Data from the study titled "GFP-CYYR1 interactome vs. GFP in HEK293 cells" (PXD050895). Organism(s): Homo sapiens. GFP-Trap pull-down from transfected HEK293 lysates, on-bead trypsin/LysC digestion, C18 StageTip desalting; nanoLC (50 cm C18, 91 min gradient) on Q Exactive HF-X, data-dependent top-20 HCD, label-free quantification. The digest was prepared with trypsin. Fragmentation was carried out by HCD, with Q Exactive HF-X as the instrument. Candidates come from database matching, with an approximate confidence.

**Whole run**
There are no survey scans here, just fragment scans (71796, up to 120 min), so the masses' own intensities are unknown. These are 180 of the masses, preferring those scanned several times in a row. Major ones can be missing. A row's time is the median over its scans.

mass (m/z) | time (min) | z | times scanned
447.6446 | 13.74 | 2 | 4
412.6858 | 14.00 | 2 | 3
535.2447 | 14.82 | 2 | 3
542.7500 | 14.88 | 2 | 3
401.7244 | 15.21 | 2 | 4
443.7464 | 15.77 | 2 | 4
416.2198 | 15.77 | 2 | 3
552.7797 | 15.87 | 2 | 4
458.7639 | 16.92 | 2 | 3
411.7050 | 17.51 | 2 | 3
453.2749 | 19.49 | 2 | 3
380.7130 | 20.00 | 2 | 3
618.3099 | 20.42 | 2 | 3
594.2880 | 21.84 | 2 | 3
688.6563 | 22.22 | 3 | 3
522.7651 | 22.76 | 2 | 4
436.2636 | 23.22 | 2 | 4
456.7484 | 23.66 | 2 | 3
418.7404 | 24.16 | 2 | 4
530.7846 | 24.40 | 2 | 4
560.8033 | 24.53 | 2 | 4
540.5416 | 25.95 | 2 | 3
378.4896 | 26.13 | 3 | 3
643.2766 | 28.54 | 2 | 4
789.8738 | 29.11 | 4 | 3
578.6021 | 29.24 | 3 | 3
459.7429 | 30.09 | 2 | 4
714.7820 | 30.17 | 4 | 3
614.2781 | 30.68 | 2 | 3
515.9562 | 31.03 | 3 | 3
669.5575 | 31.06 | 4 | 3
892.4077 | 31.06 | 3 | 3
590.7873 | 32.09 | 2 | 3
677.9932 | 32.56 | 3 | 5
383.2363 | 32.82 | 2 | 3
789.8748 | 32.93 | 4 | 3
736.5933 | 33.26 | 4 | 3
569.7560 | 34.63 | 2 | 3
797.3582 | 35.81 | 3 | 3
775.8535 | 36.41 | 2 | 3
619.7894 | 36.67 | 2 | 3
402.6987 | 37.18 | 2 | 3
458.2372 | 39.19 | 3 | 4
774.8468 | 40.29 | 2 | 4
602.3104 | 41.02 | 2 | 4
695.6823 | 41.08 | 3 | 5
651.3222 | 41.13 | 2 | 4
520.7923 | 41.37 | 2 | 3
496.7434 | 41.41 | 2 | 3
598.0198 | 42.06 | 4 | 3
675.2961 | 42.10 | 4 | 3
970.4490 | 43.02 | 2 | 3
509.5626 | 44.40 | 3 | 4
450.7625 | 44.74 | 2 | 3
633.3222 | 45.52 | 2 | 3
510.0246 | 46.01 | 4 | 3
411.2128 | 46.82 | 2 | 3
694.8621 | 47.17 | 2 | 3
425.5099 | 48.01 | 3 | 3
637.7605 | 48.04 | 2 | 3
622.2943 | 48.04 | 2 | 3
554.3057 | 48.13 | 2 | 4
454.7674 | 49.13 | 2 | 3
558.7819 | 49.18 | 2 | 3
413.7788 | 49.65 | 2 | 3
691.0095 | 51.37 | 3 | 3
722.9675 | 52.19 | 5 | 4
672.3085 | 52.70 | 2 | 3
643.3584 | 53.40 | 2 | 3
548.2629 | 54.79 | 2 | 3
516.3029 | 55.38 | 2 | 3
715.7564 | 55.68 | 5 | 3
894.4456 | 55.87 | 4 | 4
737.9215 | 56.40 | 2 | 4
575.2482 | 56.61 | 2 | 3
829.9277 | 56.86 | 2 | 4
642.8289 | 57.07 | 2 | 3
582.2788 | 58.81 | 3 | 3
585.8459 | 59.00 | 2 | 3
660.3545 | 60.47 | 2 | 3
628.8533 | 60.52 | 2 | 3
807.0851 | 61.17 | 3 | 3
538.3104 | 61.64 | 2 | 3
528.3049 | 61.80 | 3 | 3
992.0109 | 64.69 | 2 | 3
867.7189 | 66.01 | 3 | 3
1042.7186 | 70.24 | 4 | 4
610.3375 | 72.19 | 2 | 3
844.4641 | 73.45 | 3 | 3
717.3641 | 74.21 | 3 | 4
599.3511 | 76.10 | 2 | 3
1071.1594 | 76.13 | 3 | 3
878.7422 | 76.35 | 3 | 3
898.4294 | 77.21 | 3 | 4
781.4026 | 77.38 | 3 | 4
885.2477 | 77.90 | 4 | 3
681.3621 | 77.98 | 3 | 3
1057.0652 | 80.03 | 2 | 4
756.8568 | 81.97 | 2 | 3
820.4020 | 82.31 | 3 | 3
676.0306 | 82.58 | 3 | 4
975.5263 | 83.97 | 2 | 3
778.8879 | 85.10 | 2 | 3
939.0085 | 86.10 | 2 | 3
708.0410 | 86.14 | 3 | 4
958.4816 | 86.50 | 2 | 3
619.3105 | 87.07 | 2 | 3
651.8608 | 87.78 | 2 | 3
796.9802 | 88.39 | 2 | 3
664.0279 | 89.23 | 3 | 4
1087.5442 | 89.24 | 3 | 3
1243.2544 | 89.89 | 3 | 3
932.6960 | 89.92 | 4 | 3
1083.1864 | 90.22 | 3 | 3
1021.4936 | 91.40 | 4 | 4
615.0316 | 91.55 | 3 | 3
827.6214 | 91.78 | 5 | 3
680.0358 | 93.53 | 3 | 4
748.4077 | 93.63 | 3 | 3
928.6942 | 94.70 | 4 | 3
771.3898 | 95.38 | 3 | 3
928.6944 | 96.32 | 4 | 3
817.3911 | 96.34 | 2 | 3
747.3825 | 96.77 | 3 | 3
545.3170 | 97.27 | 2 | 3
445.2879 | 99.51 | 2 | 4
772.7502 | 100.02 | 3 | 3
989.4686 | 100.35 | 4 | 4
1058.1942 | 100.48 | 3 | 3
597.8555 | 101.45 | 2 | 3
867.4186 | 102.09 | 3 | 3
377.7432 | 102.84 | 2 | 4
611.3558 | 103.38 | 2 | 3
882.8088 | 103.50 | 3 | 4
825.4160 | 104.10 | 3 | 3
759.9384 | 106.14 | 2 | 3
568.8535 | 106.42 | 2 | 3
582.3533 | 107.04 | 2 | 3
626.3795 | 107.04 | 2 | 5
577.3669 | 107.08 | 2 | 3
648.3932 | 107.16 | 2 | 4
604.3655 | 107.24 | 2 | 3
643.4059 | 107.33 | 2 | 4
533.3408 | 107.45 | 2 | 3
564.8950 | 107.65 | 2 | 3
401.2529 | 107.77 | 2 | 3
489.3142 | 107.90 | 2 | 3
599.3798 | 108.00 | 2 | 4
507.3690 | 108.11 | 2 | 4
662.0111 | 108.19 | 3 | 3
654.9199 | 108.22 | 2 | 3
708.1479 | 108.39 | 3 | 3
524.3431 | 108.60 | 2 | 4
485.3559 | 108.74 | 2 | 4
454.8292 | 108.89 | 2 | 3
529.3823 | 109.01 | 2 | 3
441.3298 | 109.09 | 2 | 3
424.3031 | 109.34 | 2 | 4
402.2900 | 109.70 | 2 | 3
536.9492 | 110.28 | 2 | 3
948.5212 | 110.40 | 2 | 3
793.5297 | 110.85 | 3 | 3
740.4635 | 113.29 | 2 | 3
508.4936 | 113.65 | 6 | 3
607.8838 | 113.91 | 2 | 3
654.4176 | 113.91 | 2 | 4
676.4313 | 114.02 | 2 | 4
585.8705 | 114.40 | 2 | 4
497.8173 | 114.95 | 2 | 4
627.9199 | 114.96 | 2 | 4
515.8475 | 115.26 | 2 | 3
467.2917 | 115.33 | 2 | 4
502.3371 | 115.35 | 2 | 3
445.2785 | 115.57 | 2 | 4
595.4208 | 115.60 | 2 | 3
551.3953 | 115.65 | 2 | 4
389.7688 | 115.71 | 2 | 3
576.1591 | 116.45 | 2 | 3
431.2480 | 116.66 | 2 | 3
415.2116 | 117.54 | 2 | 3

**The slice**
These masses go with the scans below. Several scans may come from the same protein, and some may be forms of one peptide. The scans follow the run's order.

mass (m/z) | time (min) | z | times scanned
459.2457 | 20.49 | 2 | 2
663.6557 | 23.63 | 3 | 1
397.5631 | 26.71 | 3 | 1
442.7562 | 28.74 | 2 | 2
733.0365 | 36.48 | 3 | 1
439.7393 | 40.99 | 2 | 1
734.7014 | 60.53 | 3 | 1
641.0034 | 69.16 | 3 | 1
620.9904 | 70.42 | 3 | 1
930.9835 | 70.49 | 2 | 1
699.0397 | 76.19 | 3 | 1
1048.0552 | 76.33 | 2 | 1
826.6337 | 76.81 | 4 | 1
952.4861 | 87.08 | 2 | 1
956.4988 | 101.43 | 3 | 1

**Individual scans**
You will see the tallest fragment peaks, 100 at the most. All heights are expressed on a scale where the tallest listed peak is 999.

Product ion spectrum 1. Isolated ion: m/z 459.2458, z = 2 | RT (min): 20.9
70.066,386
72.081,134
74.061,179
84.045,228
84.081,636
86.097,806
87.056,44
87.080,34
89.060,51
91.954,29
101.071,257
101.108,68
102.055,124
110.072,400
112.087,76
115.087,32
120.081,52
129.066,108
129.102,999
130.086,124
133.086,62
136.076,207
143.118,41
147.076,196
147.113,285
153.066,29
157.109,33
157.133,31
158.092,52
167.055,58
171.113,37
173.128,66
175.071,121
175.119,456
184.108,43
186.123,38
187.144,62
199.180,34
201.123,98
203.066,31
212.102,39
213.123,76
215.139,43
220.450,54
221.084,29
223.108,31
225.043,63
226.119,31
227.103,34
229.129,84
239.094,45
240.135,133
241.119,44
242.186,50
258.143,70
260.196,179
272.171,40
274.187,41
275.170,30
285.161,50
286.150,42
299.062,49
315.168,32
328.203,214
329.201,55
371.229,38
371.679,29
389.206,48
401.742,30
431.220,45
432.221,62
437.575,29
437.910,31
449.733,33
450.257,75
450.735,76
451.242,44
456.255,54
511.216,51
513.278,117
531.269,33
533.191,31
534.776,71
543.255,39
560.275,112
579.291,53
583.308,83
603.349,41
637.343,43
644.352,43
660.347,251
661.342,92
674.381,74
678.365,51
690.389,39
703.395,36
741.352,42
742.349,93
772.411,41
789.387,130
Hits: {"KEFGPPSR": "high"}
Identified fragments: Imm-P at 70.07, Imm-E-H2O at 84.05, Imm-K-NH3 at 84.08, a1 at 101.11, Imm-E at 102.06, Imm-R-NH3 at 112.09, Imm-F at 120.08, y1-H2O at 157.11, y1-NH3 at 158.09, y1 at 175.12, b4-NH3^2 at 223.11, b2-H2O at 240.14, b2-NH3 at 241.12, b2 at 258.14, p-NH3^2 at 450.74, y4 at 456.26, y5 at 513.28, y6 at 660.35, y7 at 789.39

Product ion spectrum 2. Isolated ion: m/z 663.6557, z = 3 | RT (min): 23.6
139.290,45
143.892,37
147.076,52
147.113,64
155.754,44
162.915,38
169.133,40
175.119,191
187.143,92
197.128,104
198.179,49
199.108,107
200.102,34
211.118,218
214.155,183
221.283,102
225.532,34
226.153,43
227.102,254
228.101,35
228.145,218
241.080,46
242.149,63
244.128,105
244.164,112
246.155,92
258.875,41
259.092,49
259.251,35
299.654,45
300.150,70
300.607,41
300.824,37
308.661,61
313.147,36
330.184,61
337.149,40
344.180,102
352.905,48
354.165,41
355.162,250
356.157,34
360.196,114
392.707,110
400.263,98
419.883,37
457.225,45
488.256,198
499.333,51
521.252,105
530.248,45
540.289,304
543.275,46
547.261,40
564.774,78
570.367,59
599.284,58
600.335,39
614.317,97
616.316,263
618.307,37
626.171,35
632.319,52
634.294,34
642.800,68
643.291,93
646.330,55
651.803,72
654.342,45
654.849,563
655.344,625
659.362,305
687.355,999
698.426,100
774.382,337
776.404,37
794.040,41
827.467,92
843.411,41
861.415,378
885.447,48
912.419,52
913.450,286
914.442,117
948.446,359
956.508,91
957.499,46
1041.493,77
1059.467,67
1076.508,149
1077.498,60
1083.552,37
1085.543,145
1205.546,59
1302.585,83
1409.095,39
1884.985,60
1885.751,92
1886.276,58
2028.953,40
Hits: {"ARPSQFPEQSSSAQQNAR": "very high"}
Identified fragments: y1 at 175.12, int(PE-CO) at 199.11, int(AQ) at 200.10, b2-NH3 at 211.12, int(PE) at 227.10, b2 at 228.15, y2 at 246.16, y5-NH3^2 at 300.15, y5^2 at 308.66, int(PEQ-H2O) at 337.15, b6^2 at 344.18, int(PEQ) at 355.16, y3 at 360.20, b7^2 at 392.71, b8^2 at 457.23, y4 at 488.26, b9^2 at 521.25, y10-NH3^2 at 530.25, b5 at 540.29, b10^2 at 564.77, y5-NH3 at 599.28, y5 at 616.32, b12-H2O^2 at 642.80, b12-NH3^2 at 643.29, b12^2 at 651.80, a6 at 659.36, b6 at 687.36, y7 at 774.38, y8-H2O at 843.41, y8 at 861.42, b8 at 913.45, y9 at 948.45, b9 at 1041.49, y10-NH3 at 1059.47, y10 at 1076.51, y11 at 1205.55

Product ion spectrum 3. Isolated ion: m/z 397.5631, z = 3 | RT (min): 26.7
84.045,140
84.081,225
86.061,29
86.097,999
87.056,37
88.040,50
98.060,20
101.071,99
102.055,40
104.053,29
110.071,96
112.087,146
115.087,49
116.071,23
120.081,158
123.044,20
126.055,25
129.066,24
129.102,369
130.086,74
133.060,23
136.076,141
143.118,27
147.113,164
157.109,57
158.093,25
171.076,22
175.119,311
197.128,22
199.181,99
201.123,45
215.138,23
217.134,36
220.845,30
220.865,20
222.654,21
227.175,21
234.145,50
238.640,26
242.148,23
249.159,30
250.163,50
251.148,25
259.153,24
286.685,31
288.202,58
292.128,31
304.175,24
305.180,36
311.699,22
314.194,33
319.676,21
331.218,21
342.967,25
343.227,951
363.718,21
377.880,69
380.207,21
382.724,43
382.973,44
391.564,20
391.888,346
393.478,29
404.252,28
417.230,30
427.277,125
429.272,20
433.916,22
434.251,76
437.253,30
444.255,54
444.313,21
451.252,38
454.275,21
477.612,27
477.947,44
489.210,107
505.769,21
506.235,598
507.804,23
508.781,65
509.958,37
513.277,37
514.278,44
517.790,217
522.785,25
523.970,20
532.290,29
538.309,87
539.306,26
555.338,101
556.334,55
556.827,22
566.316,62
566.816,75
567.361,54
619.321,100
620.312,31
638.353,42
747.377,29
Hits: {"RFSDIQIRR": "very high"}
Identified fragments: Imm-Q-NH3 at 84.05, Imm-L/I at 86.10, Imm-D at 88.04, Imm-Q at 101.07, Imm-R-NH3 at 112.09, Imm-F at 120.08, y1-H2O at 157.11, y1-NH3 at 158.09, y1 at 175.12, y3^2 at 222.65, int(IQ) at 242.15, y4^2 at 286.69, b2 at 304.18, y2-NH3 at 314.19, y2 at 331.22, y5^2 at 343.23, p-H2O^3 at 391.56, p-NH3^3 at 391.89, y3-NH3 at 427.28, y7^2 at 444.26, b4-NH3 at 489.21, b4 at 506.24, b8^2 at 508.78, y8^2 at 517.79, y4-NH3 at 555.34, b5 at 619.32, b6 at 747.38

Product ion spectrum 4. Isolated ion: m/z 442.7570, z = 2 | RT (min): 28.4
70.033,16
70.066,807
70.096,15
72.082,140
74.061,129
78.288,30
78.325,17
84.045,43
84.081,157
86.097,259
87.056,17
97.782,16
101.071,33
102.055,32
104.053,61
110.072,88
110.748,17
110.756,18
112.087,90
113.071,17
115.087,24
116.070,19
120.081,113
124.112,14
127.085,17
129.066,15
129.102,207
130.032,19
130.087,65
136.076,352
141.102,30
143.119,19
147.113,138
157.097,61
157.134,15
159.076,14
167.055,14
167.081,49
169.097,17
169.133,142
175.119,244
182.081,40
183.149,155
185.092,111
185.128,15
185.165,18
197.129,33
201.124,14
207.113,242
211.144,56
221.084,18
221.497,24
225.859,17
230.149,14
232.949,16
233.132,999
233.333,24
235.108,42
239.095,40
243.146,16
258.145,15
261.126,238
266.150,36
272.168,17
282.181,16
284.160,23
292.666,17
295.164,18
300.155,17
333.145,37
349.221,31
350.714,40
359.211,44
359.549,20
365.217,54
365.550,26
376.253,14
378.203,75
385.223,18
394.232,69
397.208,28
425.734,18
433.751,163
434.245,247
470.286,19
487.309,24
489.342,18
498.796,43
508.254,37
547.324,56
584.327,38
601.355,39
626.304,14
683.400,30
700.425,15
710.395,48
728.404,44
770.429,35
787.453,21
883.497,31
Hits: {"PSVNGVRR": "very high"}
Identified fragments: Imm-P at 70.07, Imm-V at 72.08, Imm-N at 87.06, Imm-R-NH3 at 112.09, a2 at 157.10, b2-H2O at 167.08, y1 at 175.12, b2 at 185.09, b3-H2O at 266.15, b3 at 284.16, y5-NH3^2 at 292.67, y6^2 at 350.71, y7-H2O^2 at 385.22, y7^2 at 394.23, p-H2O^2 at 433.75, p-NH3^2 at 434.25, y4-NH3 at 470.29, y4 at 487.31, y5-NH3 at 584.33, y5 at 601.36, y6-NH3 at 683.40, y6 at 700.43, b7 at 710.40, y7-NH3 at 770.43, y7 at 787.45

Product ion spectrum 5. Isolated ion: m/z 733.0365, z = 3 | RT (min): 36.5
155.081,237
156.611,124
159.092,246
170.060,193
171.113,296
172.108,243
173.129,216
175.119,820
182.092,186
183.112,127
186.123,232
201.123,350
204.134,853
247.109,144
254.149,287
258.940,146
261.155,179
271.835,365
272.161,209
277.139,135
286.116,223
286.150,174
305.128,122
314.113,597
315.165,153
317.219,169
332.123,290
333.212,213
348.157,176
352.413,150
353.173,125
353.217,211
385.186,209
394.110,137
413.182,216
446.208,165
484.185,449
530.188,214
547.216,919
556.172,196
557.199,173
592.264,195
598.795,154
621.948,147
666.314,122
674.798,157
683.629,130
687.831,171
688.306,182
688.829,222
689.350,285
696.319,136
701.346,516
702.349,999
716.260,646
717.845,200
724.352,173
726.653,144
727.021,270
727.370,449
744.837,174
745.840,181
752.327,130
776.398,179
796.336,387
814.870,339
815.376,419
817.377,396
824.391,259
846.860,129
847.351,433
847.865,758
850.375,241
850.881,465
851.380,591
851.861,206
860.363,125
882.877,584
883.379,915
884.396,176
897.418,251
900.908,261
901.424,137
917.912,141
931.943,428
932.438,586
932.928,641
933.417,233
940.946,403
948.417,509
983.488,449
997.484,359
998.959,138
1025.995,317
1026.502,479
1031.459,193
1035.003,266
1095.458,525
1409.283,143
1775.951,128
Hits: {"HRAEAPPLEREDSGTFSLGK": "high"}
Identified fragments: y2-H2O at 186.12, y2 at 204.13, b2-NH3 at 277.14, y3 at 317.22, y11^2 at 598.80, b12^2 at 701.35, p-H2O^3 at 727.02, p-NH3^3 at 727.37, b15-NH3^2 at 815.38, b16^2 at 897.42, b17-H2O^2 at 931.94, b17-NH3^2 at 932.44, b17^2 at 940.95, b9-H2O at 983.49, b18^2 at 997.48, b19^2 at 1026.00, b19^2 13C at 1026.50

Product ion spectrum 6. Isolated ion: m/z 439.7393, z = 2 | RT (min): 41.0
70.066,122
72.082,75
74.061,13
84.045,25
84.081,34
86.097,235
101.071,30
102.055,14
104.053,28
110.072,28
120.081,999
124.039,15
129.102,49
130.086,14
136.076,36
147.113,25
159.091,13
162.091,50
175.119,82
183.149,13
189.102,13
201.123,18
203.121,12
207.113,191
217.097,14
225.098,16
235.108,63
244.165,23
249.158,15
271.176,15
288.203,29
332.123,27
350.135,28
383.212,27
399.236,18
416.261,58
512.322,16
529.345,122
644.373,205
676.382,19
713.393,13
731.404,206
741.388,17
Hits: {"FSDIQIR": "very high"}
Identified fragments: Imm-Q-NH3 at 84.05, Imm-L/I at 86.10, Imm-Q at 101.07, Imm-F at 120.08, y1 at 175.12, a2 at 207.11, b2-H2O at 217.10, b2 at 235.11, y2-NH3 at 271.18, y2 at 288.20, b3-H2O at 332.12, b3 at 350.14, y3-NH3 at 399.24, y3 at 416.26, y4-NH3 at 512.32, y4 at 529.35, y5 at 644.37, y6-H2O at 713.39, y6 at 731.40

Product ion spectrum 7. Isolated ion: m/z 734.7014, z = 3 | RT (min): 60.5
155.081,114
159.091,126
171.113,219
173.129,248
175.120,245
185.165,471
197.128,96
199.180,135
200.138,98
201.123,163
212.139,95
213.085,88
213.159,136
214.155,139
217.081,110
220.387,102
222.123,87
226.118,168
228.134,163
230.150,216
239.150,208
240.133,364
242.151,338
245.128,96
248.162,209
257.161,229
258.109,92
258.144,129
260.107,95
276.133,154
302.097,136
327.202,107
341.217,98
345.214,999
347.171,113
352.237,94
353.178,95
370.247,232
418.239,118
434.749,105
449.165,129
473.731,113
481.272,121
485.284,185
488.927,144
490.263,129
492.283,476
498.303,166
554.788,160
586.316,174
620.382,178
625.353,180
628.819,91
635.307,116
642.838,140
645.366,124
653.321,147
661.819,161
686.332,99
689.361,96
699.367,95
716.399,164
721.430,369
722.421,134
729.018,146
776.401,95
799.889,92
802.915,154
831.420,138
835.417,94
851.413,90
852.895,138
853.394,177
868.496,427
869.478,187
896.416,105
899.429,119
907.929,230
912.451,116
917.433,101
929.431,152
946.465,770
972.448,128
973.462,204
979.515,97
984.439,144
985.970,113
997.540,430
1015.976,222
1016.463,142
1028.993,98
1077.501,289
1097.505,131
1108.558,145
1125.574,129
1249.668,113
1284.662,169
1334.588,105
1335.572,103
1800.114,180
Hits: {"KQIQFADDMQEFTKFPTK": "very high"}
Identified fragments: int(QI-CO) at 214.16, y2-H2O at 230.15, b2-H2O at 239.15, b2-NH3 at 240.13, int(QI) at 242.15, int(FP) at 245.13, y2 at 248.16, b2 at 257.16, int(QE) at 258.11, int(MQ) at 260.11, int(QF) at 276.13, int(ADD) at 302.10, y3-H2O at 327.20, y3 at 345.21, int(QFA) at 347.17, b3-H2O at 352.24, b3 at 370.25, y7^2 at 434.75, int(FADD) at 449.17, b8^2 at 473.73, b4-NH3 at 481.27, y8-H2O^2 at 490.26, y4 at 492.28, b4 at 498.30, y9-NH3^2 at 554.79, y5 at 620.38, y10^2 at 628.82, b5 at 645.37, y11^2 at 686.33, b6 at 716.40, y6 at 721.43, p-NH3^3 at 729.02, b7 at 831.42, y14^2 at 852.90, y14^2 13C at 853.39, y7 at 868.50, y15-H2O^2 at 907.93, b15^2 at 929.43, b8 at 946.47, y16^2 at 973.46, y8-H2O at 979.52, y8 at 997.54, y17-NH3^2 at 1028.99, b9 at 1077.50, y9-NH3 at 1108.56, y9 at 1125.57, b11 at 1334.59

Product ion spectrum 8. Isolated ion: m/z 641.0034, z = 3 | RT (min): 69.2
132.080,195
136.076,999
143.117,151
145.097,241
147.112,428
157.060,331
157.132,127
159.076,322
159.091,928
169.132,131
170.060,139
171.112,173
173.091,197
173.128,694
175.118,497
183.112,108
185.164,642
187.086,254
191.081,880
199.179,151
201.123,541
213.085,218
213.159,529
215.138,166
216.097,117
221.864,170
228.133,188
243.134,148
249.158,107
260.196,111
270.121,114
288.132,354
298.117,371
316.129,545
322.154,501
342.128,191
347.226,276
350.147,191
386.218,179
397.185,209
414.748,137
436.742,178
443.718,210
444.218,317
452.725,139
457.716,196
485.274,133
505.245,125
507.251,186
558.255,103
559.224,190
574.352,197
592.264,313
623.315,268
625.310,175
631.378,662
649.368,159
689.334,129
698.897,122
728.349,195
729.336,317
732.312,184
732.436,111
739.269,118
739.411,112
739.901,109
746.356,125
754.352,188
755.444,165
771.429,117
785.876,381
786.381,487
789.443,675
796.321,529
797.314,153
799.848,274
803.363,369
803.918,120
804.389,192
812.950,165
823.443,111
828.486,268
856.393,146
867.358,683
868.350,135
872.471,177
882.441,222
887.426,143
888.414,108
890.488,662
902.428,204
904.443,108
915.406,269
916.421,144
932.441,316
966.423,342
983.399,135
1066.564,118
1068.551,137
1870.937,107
Hits: {"QFYHLGWVTGTGGGISLK": "very high"}
Identified fragments: Imm-Y at 136.08, y1 at 147.11, Imm-W at 159.09, int(GTG) at 216.10, int(GGI) at 228.13, y2 at 260.20, y3 at 347.23, y9-H2O^2 at 386.22, y10-H2O^2 at 436.74, b7-H2O^2 at 457.72, b8-H2O^2 at 507.25, b4-H2O at 558.26, b4-NH3 at 559.22, y6 at 574.35, y7 at 631.38, b5 at 689.33, b6-H2O at 728.35, b6-NH3 at 729.34, y8 at 732.44, b6 at 746.36, y9-H2O at 771.43, y9 at 789.44, y16^2 at 823.44, y10-H2O at 872.47, y10 at 890.49, a7 at 904.44, b7-NH3 at 915.41, b7 at 932.44
Likely co-fragmented peptide: YWPDEYALKEYGVMR [z=3] - y1 at 175.12, b2 at 350.15, y5 at 625.31, y6 at 754.35, y7 at 882.44, y9 at 1066.56

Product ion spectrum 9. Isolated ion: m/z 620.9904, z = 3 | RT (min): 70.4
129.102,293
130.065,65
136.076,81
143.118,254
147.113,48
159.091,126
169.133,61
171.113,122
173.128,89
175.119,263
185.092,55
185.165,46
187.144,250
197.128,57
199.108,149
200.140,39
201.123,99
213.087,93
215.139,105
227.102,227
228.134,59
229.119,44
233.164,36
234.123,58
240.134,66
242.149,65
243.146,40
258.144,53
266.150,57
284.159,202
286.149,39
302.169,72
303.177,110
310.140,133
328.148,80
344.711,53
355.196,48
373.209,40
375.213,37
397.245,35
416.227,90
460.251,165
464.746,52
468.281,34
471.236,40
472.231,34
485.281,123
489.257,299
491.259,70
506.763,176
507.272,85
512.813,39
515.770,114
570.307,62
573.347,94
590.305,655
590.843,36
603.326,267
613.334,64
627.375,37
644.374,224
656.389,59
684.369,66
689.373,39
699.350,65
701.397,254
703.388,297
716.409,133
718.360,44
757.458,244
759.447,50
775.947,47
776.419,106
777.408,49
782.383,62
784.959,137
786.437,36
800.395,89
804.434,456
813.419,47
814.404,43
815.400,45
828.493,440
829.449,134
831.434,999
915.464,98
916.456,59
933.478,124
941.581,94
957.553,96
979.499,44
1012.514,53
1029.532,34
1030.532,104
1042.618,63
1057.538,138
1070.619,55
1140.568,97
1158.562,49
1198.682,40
Hits: {"FARLDIDPETITWQR": "very high"}
Identified fragments: Imm-W at 159.09, y1 at 175.12, int(DP-CO) at 185.09, int(TI-CO) at 187.14, int(TI-H2O) at 197.13, int(PE-CO) at 199.11, int(LD-CO) at 201.12, int(DP) at 213.09, int(TI) at 215.14, int(PE) at 227.10, int(LD) at 229.12, y2-NH3 at 286.15, b5^2 at 302.17, y2 at 303.18, int(PET-H2O) at 310.14, int(PET) at 328.15, b3 at 375.21, b7^2 at 416.23, b8^2 at 464.75, y3-NH3 at 472.23, y3 at 489.26, y8-H2O^2 at 506.76, y8^2 at 515.77, y4 at 590.31, b5 at 603.33, y5 at 703.39, b6 at 716.41, y6 at 804.43, b7-H2O at 813.42, b7-NH3 at 814.40, b7-NH3 13C at 815.40, b7 at 831.43, y7-H2O at 915.46, y7-NH3 at 916.46, y7 at 933.48, y8-H2O at 1012.51, a9 at 1029.53, y8 at 1030.53, b9 at 1057.54, b10-H2O at 1140.57
Likely co-fragmented peptide: KNPMVETLGTVLQLKQPLNTTR [z=4] - b2 at 243.15, b4 at 471.24, y4 at 491.26, b5 at 570.31, b6 at 699.35, y6 at 701.40, b7 at 800.40, y7 at 829.45, y8 at 957.55, y10 at 1198.68

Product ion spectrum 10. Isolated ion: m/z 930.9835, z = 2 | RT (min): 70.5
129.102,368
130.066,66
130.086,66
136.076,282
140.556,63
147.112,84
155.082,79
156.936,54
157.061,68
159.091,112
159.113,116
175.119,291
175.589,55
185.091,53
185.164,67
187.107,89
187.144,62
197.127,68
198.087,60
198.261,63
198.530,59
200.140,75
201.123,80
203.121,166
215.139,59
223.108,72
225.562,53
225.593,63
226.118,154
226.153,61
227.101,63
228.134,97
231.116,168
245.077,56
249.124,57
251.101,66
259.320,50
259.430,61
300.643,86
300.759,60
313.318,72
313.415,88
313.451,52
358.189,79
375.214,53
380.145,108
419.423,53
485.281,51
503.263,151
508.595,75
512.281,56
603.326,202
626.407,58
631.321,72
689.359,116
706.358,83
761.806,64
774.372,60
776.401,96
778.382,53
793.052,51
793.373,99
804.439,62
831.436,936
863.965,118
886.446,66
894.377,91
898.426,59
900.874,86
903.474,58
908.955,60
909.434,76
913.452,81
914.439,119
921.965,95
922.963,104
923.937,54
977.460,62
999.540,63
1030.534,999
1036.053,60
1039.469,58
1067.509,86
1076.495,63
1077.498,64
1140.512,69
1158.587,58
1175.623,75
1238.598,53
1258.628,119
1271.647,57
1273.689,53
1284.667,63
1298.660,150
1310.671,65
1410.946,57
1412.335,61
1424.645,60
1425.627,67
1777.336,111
The same neutral mass as scan 9, in a different charge state and at about the same time. Recurring here: that scan's b3, b5, b7, y1, y6 and y8.
Hits: {"FARLDIDPETITWQR": "very high"}
Identified fragments: Imm-W at 159.09, y1 at 175.12, b3-NH3 at 358.19, b3 at 375.21, b5 at 603.33, y6 at 804.44, b7 at 831.44, p-H2O^2 at 921.97, y8 at 1030.53, b10 at 1158.59, y10 at 1258.63, b11 at 1271.65

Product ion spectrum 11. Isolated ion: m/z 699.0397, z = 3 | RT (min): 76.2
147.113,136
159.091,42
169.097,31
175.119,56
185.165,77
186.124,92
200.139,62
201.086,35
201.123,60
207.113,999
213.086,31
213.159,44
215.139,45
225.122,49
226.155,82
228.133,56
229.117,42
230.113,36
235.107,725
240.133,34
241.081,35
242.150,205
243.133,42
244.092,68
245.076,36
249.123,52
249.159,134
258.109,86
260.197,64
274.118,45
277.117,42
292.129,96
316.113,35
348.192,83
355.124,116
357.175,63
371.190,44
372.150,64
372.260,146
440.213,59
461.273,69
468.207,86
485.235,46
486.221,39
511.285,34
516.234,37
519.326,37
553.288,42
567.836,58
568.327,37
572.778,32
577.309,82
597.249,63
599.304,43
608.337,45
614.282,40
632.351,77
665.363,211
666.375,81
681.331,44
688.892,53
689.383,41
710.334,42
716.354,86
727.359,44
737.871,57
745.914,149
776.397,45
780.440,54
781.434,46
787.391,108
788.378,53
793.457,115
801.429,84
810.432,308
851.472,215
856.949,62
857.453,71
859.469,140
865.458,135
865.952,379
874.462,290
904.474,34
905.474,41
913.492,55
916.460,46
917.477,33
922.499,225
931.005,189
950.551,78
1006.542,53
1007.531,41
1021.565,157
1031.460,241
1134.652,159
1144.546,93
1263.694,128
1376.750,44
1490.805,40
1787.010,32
Hits: {"AYIQENLELVEKGFSNLK": "very high"}
Identified fragments: y1 at 147.11, int(LV-CO) at 185.17, int(KG) at 186.12, int(NL-CO) at 200.14, int(VE-CO) at 201.12, a2 at 207.11, int(LV) at 213.16, int(LE-CO) at 215.14, int(LE-H2O) at 225.12, int(NL) at 228.13, int(VE) at 229.12, int(QE-CO) at 230.11, b2 at 235.11, int(IQ) at 242.15, int(LE) at 243.13, int(EN) at 244.09, int(QE) at 258.11, y2 at 260.20, int(GFS-H2O) at 274.12, int(GFS) at 292.13, b3 at 348.19, int(ENL) at 357.18, int(IQE) at 371.19, int(QEN) at 372.15, y4 at 461.27, int(IQEN) at 485.24, int(ENLE) at 486.22, y9^2 at 511.29, y5 at 608.34, y11^2 at 632.35, y6 at 665.36, y12^2 at 688.89, y13^2 at 745.91, y7 at 793.46, y14-H2O^2 at 801.43, y14^2 at 810.43, y15-H2O^2 at 865.46, y15-NH3^2 at 865.95, y15^2 at 874.46, y8-NH3 at 905.47, y8 at 922.50, y16^2 at 931.01, y9 at 1021.57, y10 at 1134.65, y11 at 1263.69

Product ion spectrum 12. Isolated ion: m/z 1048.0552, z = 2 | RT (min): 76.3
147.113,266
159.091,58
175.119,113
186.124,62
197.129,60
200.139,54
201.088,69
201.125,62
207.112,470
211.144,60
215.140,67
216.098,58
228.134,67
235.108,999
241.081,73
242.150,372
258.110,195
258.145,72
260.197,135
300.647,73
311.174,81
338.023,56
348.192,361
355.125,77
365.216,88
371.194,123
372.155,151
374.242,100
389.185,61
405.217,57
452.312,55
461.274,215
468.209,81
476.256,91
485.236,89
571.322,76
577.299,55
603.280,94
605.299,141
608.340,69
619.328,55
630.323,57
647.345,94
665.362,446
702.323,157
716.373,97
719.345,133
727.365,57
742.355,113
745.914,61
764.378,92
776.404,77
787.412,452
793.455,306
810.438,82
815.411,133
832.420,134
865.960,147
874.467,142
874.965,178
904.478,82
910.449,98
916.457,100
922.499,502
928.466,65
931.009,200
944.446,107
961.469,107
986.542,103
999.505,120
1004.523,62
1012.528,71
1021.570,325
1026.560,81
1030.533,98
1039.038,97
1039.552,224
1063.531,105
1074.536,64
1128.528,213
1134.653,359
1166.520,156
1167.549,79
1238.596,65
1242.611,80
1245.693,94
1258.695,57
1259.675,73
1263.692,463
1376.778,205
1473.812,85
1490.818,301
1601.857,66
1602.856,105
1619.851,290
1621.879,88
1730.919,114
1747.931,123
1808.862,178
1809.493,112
The same neutral mass as scan 11, at another charge and at about the same time. Recurring here: that scan's y8, y9, y10, y11, y13^2, y14^2, y15^2 and y16^2.
Hits: {"AYIQENLELVEKGFSNLK": "very high"}
Identified fragments: y1 at 147.11, int(KG) at 186.12, int(NL-CO) at 200.14, a2 at 207.11, int(NL) at 228.13, b2 at 235.11, int(IQ) at 242.15, int(QE) at 258.11, int(EK) at 258.15, y2 at 260.20, b3 at 348.19, int(IQE) at 371.19, y3 at 374.24, y4 at 461.27, b4 at 476.26, int(IQEN) at 485.24, a5 at 577.30, b5 at 605.30, y5 at 608.34, y6-H2O at 647.35, y6 at 665.36, b6 at 719.35, y13^2 at 745.91, y7 at 793.46, y14^2 at 810.44, b7 at 832.42, y15-NH3^2 at 865.96, y15^2 at 874.47, y15^2 13C at 874.97, y8-H2O at 904.48, y8 at 922.50, y16^2 at 931.01, b8-NH3 at 944.45, b8 at 961.47, y17^2 at 1012.53, y9 at 1021.57, p-NH3^2 at 1039.55, b9 at 1074.54, y10 at 1134.65, y11-H2O at 1245.69, y11 at 1263.69, y12 at 1376.78, y13-NH3 at 1473.81, y13 at 1490.82, y14-H2O at 1601.86, y14-NH3 at 1602.86, y14 at 1619.85, y15-NH3 at 1730.92, y15 at 1747.93

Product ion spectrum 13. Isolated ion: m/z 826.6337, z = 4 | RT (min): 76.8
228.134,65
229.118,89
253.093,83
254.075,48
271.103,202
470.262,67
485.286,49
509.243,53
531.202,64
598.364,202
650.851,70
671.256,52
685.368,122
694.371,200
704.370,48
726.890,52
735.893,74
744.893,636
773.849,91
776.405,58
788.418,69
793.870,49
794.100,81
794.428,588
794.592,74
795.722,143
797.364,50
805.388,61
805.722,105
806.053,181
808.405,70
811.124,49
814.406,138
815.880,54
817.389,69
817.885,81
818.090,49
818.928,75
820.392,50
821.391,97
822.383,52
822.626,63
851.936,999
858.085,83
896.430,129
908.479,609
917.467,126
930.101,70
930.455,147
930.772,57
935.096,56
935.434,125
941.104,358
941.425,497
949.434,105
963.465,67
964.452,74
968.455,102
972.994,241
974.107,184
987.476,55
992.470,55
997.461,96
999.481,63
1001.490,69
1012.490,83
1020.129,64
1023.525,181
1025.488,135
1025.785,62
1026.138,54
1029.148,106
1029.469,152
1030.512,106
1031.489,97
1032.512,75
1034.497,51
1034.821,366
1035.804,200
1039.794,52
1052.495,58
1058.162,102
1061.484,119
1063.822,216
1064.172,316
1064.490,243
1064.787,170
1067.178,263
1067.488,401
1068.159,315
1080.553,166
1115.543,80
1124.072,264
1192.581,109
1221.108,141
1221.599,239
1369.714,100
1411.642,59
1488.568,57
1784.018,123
Hits: {"NS(-18.01)CIVCNM(+15.99)GHSNTEIDVTSLRTPELTWER": "moderate"}
Identified fragments: y10^2 at 650.85, b13-H2O^2 at 671.26, y11-H2O^2 at 685.37, y11^2 at 694.37, y5 at 704.37, y12-H2O^2 at 735.89, y12^2 at 744.89, y13^2 at 794.43, y21^3 at 814.41, p-NH3^4 at 822.38, y14^2 at 851.94, y15^2 at 908.48, y7 at 930.46, y16^2 at 972.99, y17^2 at 1023.53, y28^3 at 1063.82, y18^2 at 1080.55, y19-NH3^2 at 1115.54, y19^2 at 1124.07, y20^2 at 1192.58, y21^2 at 1221.11, y21^2 13C at 1221.60, y11-H2O at 1369.71, b14 at 1488.57

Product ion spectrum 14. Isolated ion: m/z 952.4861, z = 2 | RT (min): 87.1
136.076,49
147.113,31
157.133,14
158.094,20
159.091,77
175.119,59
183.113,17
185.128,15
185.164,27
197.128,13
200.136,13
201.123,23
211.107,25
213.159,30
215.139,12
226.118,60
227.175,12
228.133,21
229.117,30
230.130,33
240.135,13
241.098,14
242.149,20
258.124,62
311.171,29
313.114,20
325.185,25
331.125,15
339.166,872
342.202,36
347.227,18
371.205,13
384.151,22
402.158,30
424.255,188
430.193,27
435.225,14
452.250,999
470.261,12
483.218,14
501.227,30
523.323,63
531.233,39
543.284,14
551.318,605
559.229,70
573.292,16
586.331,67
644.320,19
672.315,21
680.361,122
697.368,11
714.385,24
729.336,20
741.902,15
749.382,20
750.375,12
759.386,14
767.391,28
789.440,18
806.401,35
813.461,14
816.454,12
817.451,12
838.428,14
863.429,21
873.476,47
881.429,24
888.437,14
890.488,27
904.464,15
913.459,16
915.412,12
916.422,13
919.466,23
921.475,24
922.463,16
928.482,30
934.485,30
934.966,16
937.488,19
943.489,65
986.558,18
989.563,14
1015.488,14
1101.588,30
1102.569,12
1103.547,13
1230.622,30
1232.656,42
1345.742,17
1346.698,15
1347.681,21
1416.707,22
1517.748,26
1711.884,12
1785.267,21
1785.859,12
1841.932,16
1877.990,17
Compared with scan 8, this peptide measures about 17.03 Da lighter. The peaks in common include scan 8's y1, y3, y9 and y10. Moved by the same mass: that scan's b5 to 672.32, b6 to 729.34, b7 to 915.41.
Hits: {"(-17.03)-QFYHLGWVTGTGGGISLK": "high"}
Identified fragments: Imm-Y at 136.08, y1 at 147.11, Imm-W at 159.09, b2-H2O at 241.10, y3 at 347.23, a4 at 531.23, b4 at 559.23, a5 at 644.32, b5 at 672.32, b6 at 729.34, y15^2 at 741.90, y9 at 789.44, y10-NH3 at 873.48, y10 at 890.49, b7 at 915.41, b7 13C at 916.42, p-H2O^2 at 943.49, y11 at 989.56, y13 at 1232.66, y14 at 1345.74

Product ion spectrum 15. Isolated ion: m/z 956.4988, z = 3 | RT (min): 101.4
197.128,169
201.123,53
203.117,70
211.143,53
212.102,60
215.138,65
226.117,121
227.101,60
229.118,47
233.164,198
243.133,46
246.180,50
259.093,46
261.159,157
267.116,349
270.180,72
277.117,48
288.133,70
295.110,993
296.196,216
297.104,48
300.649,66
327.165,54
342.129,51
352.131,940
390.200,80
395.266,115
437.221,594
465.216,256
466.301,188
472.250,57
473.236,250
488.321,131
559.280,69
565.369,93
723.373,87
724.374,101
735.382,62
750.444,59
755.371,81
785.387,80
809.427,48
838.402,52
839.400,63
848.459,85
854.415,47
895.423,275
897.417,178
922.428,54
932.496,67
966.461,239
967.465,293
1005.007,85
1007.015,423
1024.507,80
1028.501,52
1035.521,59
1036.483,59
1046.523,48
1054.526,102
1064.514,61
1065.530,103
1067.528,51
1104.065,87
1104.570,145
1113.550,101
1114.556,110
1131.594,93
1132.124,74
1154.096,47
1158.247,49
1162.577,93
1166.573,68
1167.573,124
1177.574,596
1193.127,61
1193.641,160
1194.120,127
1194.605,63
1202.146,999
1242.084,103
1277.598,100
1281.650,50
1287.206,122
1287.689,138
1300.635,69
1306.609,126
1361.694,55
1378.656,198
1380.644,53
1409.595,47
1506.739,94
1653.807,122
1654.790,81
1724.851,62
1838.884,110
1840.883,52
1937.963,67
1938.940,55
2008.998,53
Hits: {"M(+15.99)FGIPVVVAVNAFKTDTESELDLISR": "very high"}
Identified fragments: a2 at 267.12, int(VVA) at 270.18, b3-CH4SO at 288.13, b2 at 295.11, int(PVV) at 296.20, b3 at 352.13, a4 at 437.22, b4 at 465.22, int(PVVVA) at 466.30, y4 at 488.32, int(PVVVAV) at 565.37, y15-NH3^2 at 854.42, y8 at 932.50, y18^2 at 1005.01, y19^2 at 1054.53, b20-H2O^2 at 1067.53, y20^2 at 1104.07, y20^2 13C at 1104.57, y10 at 1162.58, y22-H2O^2 at 1193.13, y22-NH3^2 at 1193.64, y22^2 at 1202.15, y11 at 1277.60, y24^2 at 1287.21, b13 at 1361.69, y12 at 1378.66, y13 at 1506.74, y14 at 1653.81, y15 at 1724.85, y16 at 1838.88, y17 at 1937.96, y18 at 2009.00

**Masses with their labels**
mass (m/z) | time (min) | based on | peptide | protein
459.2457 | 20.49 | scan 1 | KEFGPPSR | KIF2A
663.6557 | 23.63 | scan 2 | ARPSQFPEQSSSAQQNAR | a variant or close relative of KIF2A
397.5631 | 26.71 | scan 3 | RFSDIQIRR | MTHFD1
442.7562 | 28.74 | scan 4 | PSVNGVRR | MTHFD1
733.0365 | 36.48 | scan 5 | HRAEAPPLEREDSGTFSLGK | PRKRA
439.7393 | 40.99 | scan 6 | FSDIQIR | MTHFD1
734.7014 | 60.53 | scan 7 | KQIQFADDMQEFTKFPTK | AHCYL1
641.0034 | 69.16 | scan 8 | QFYHLGWVTGTGGGISLK | APIP
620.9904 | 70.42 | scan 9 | FARLDIDPETITWQR | MTHFD1
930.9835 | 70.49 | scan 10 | FARLDIDPETITWQR | MTHFD1
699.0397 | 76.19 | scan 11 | AYIQENLELVEKGFSNLK | MTHFD1
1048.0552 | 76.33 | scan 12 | AYIQENLELVEKGFSNLK | MTHFD1
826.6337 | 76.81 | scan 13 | NS(-18.01)CIVCNM(+15.99)GHSNTEIDVTSLRTPELTWER (uncertain) | AHCYL1, if the peptide is right
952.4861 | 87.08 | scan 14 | (-17.03)-QFYHLGWVTGTGGGISLK | APIP
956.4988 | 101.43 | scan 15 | M(+15.99)FGIPVVVAVNAFKTDTESELDLISR | MTHFD1

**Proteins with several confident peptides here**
- Scans 1 and 2: 2 peptides of Kinesin-like protein KIF2A (KIF2A, O00139) or of its close relatives.
- Scans 3, 4, 6, 9, 10, 11, 12 and 15: 6 peptides of C-1-tetrahydrofolate synthase, cytoplasmic (MTHFD1, P11586). These scans cover residues 481-496, 518-532, 722-739 and 747-772 of its 935 residues.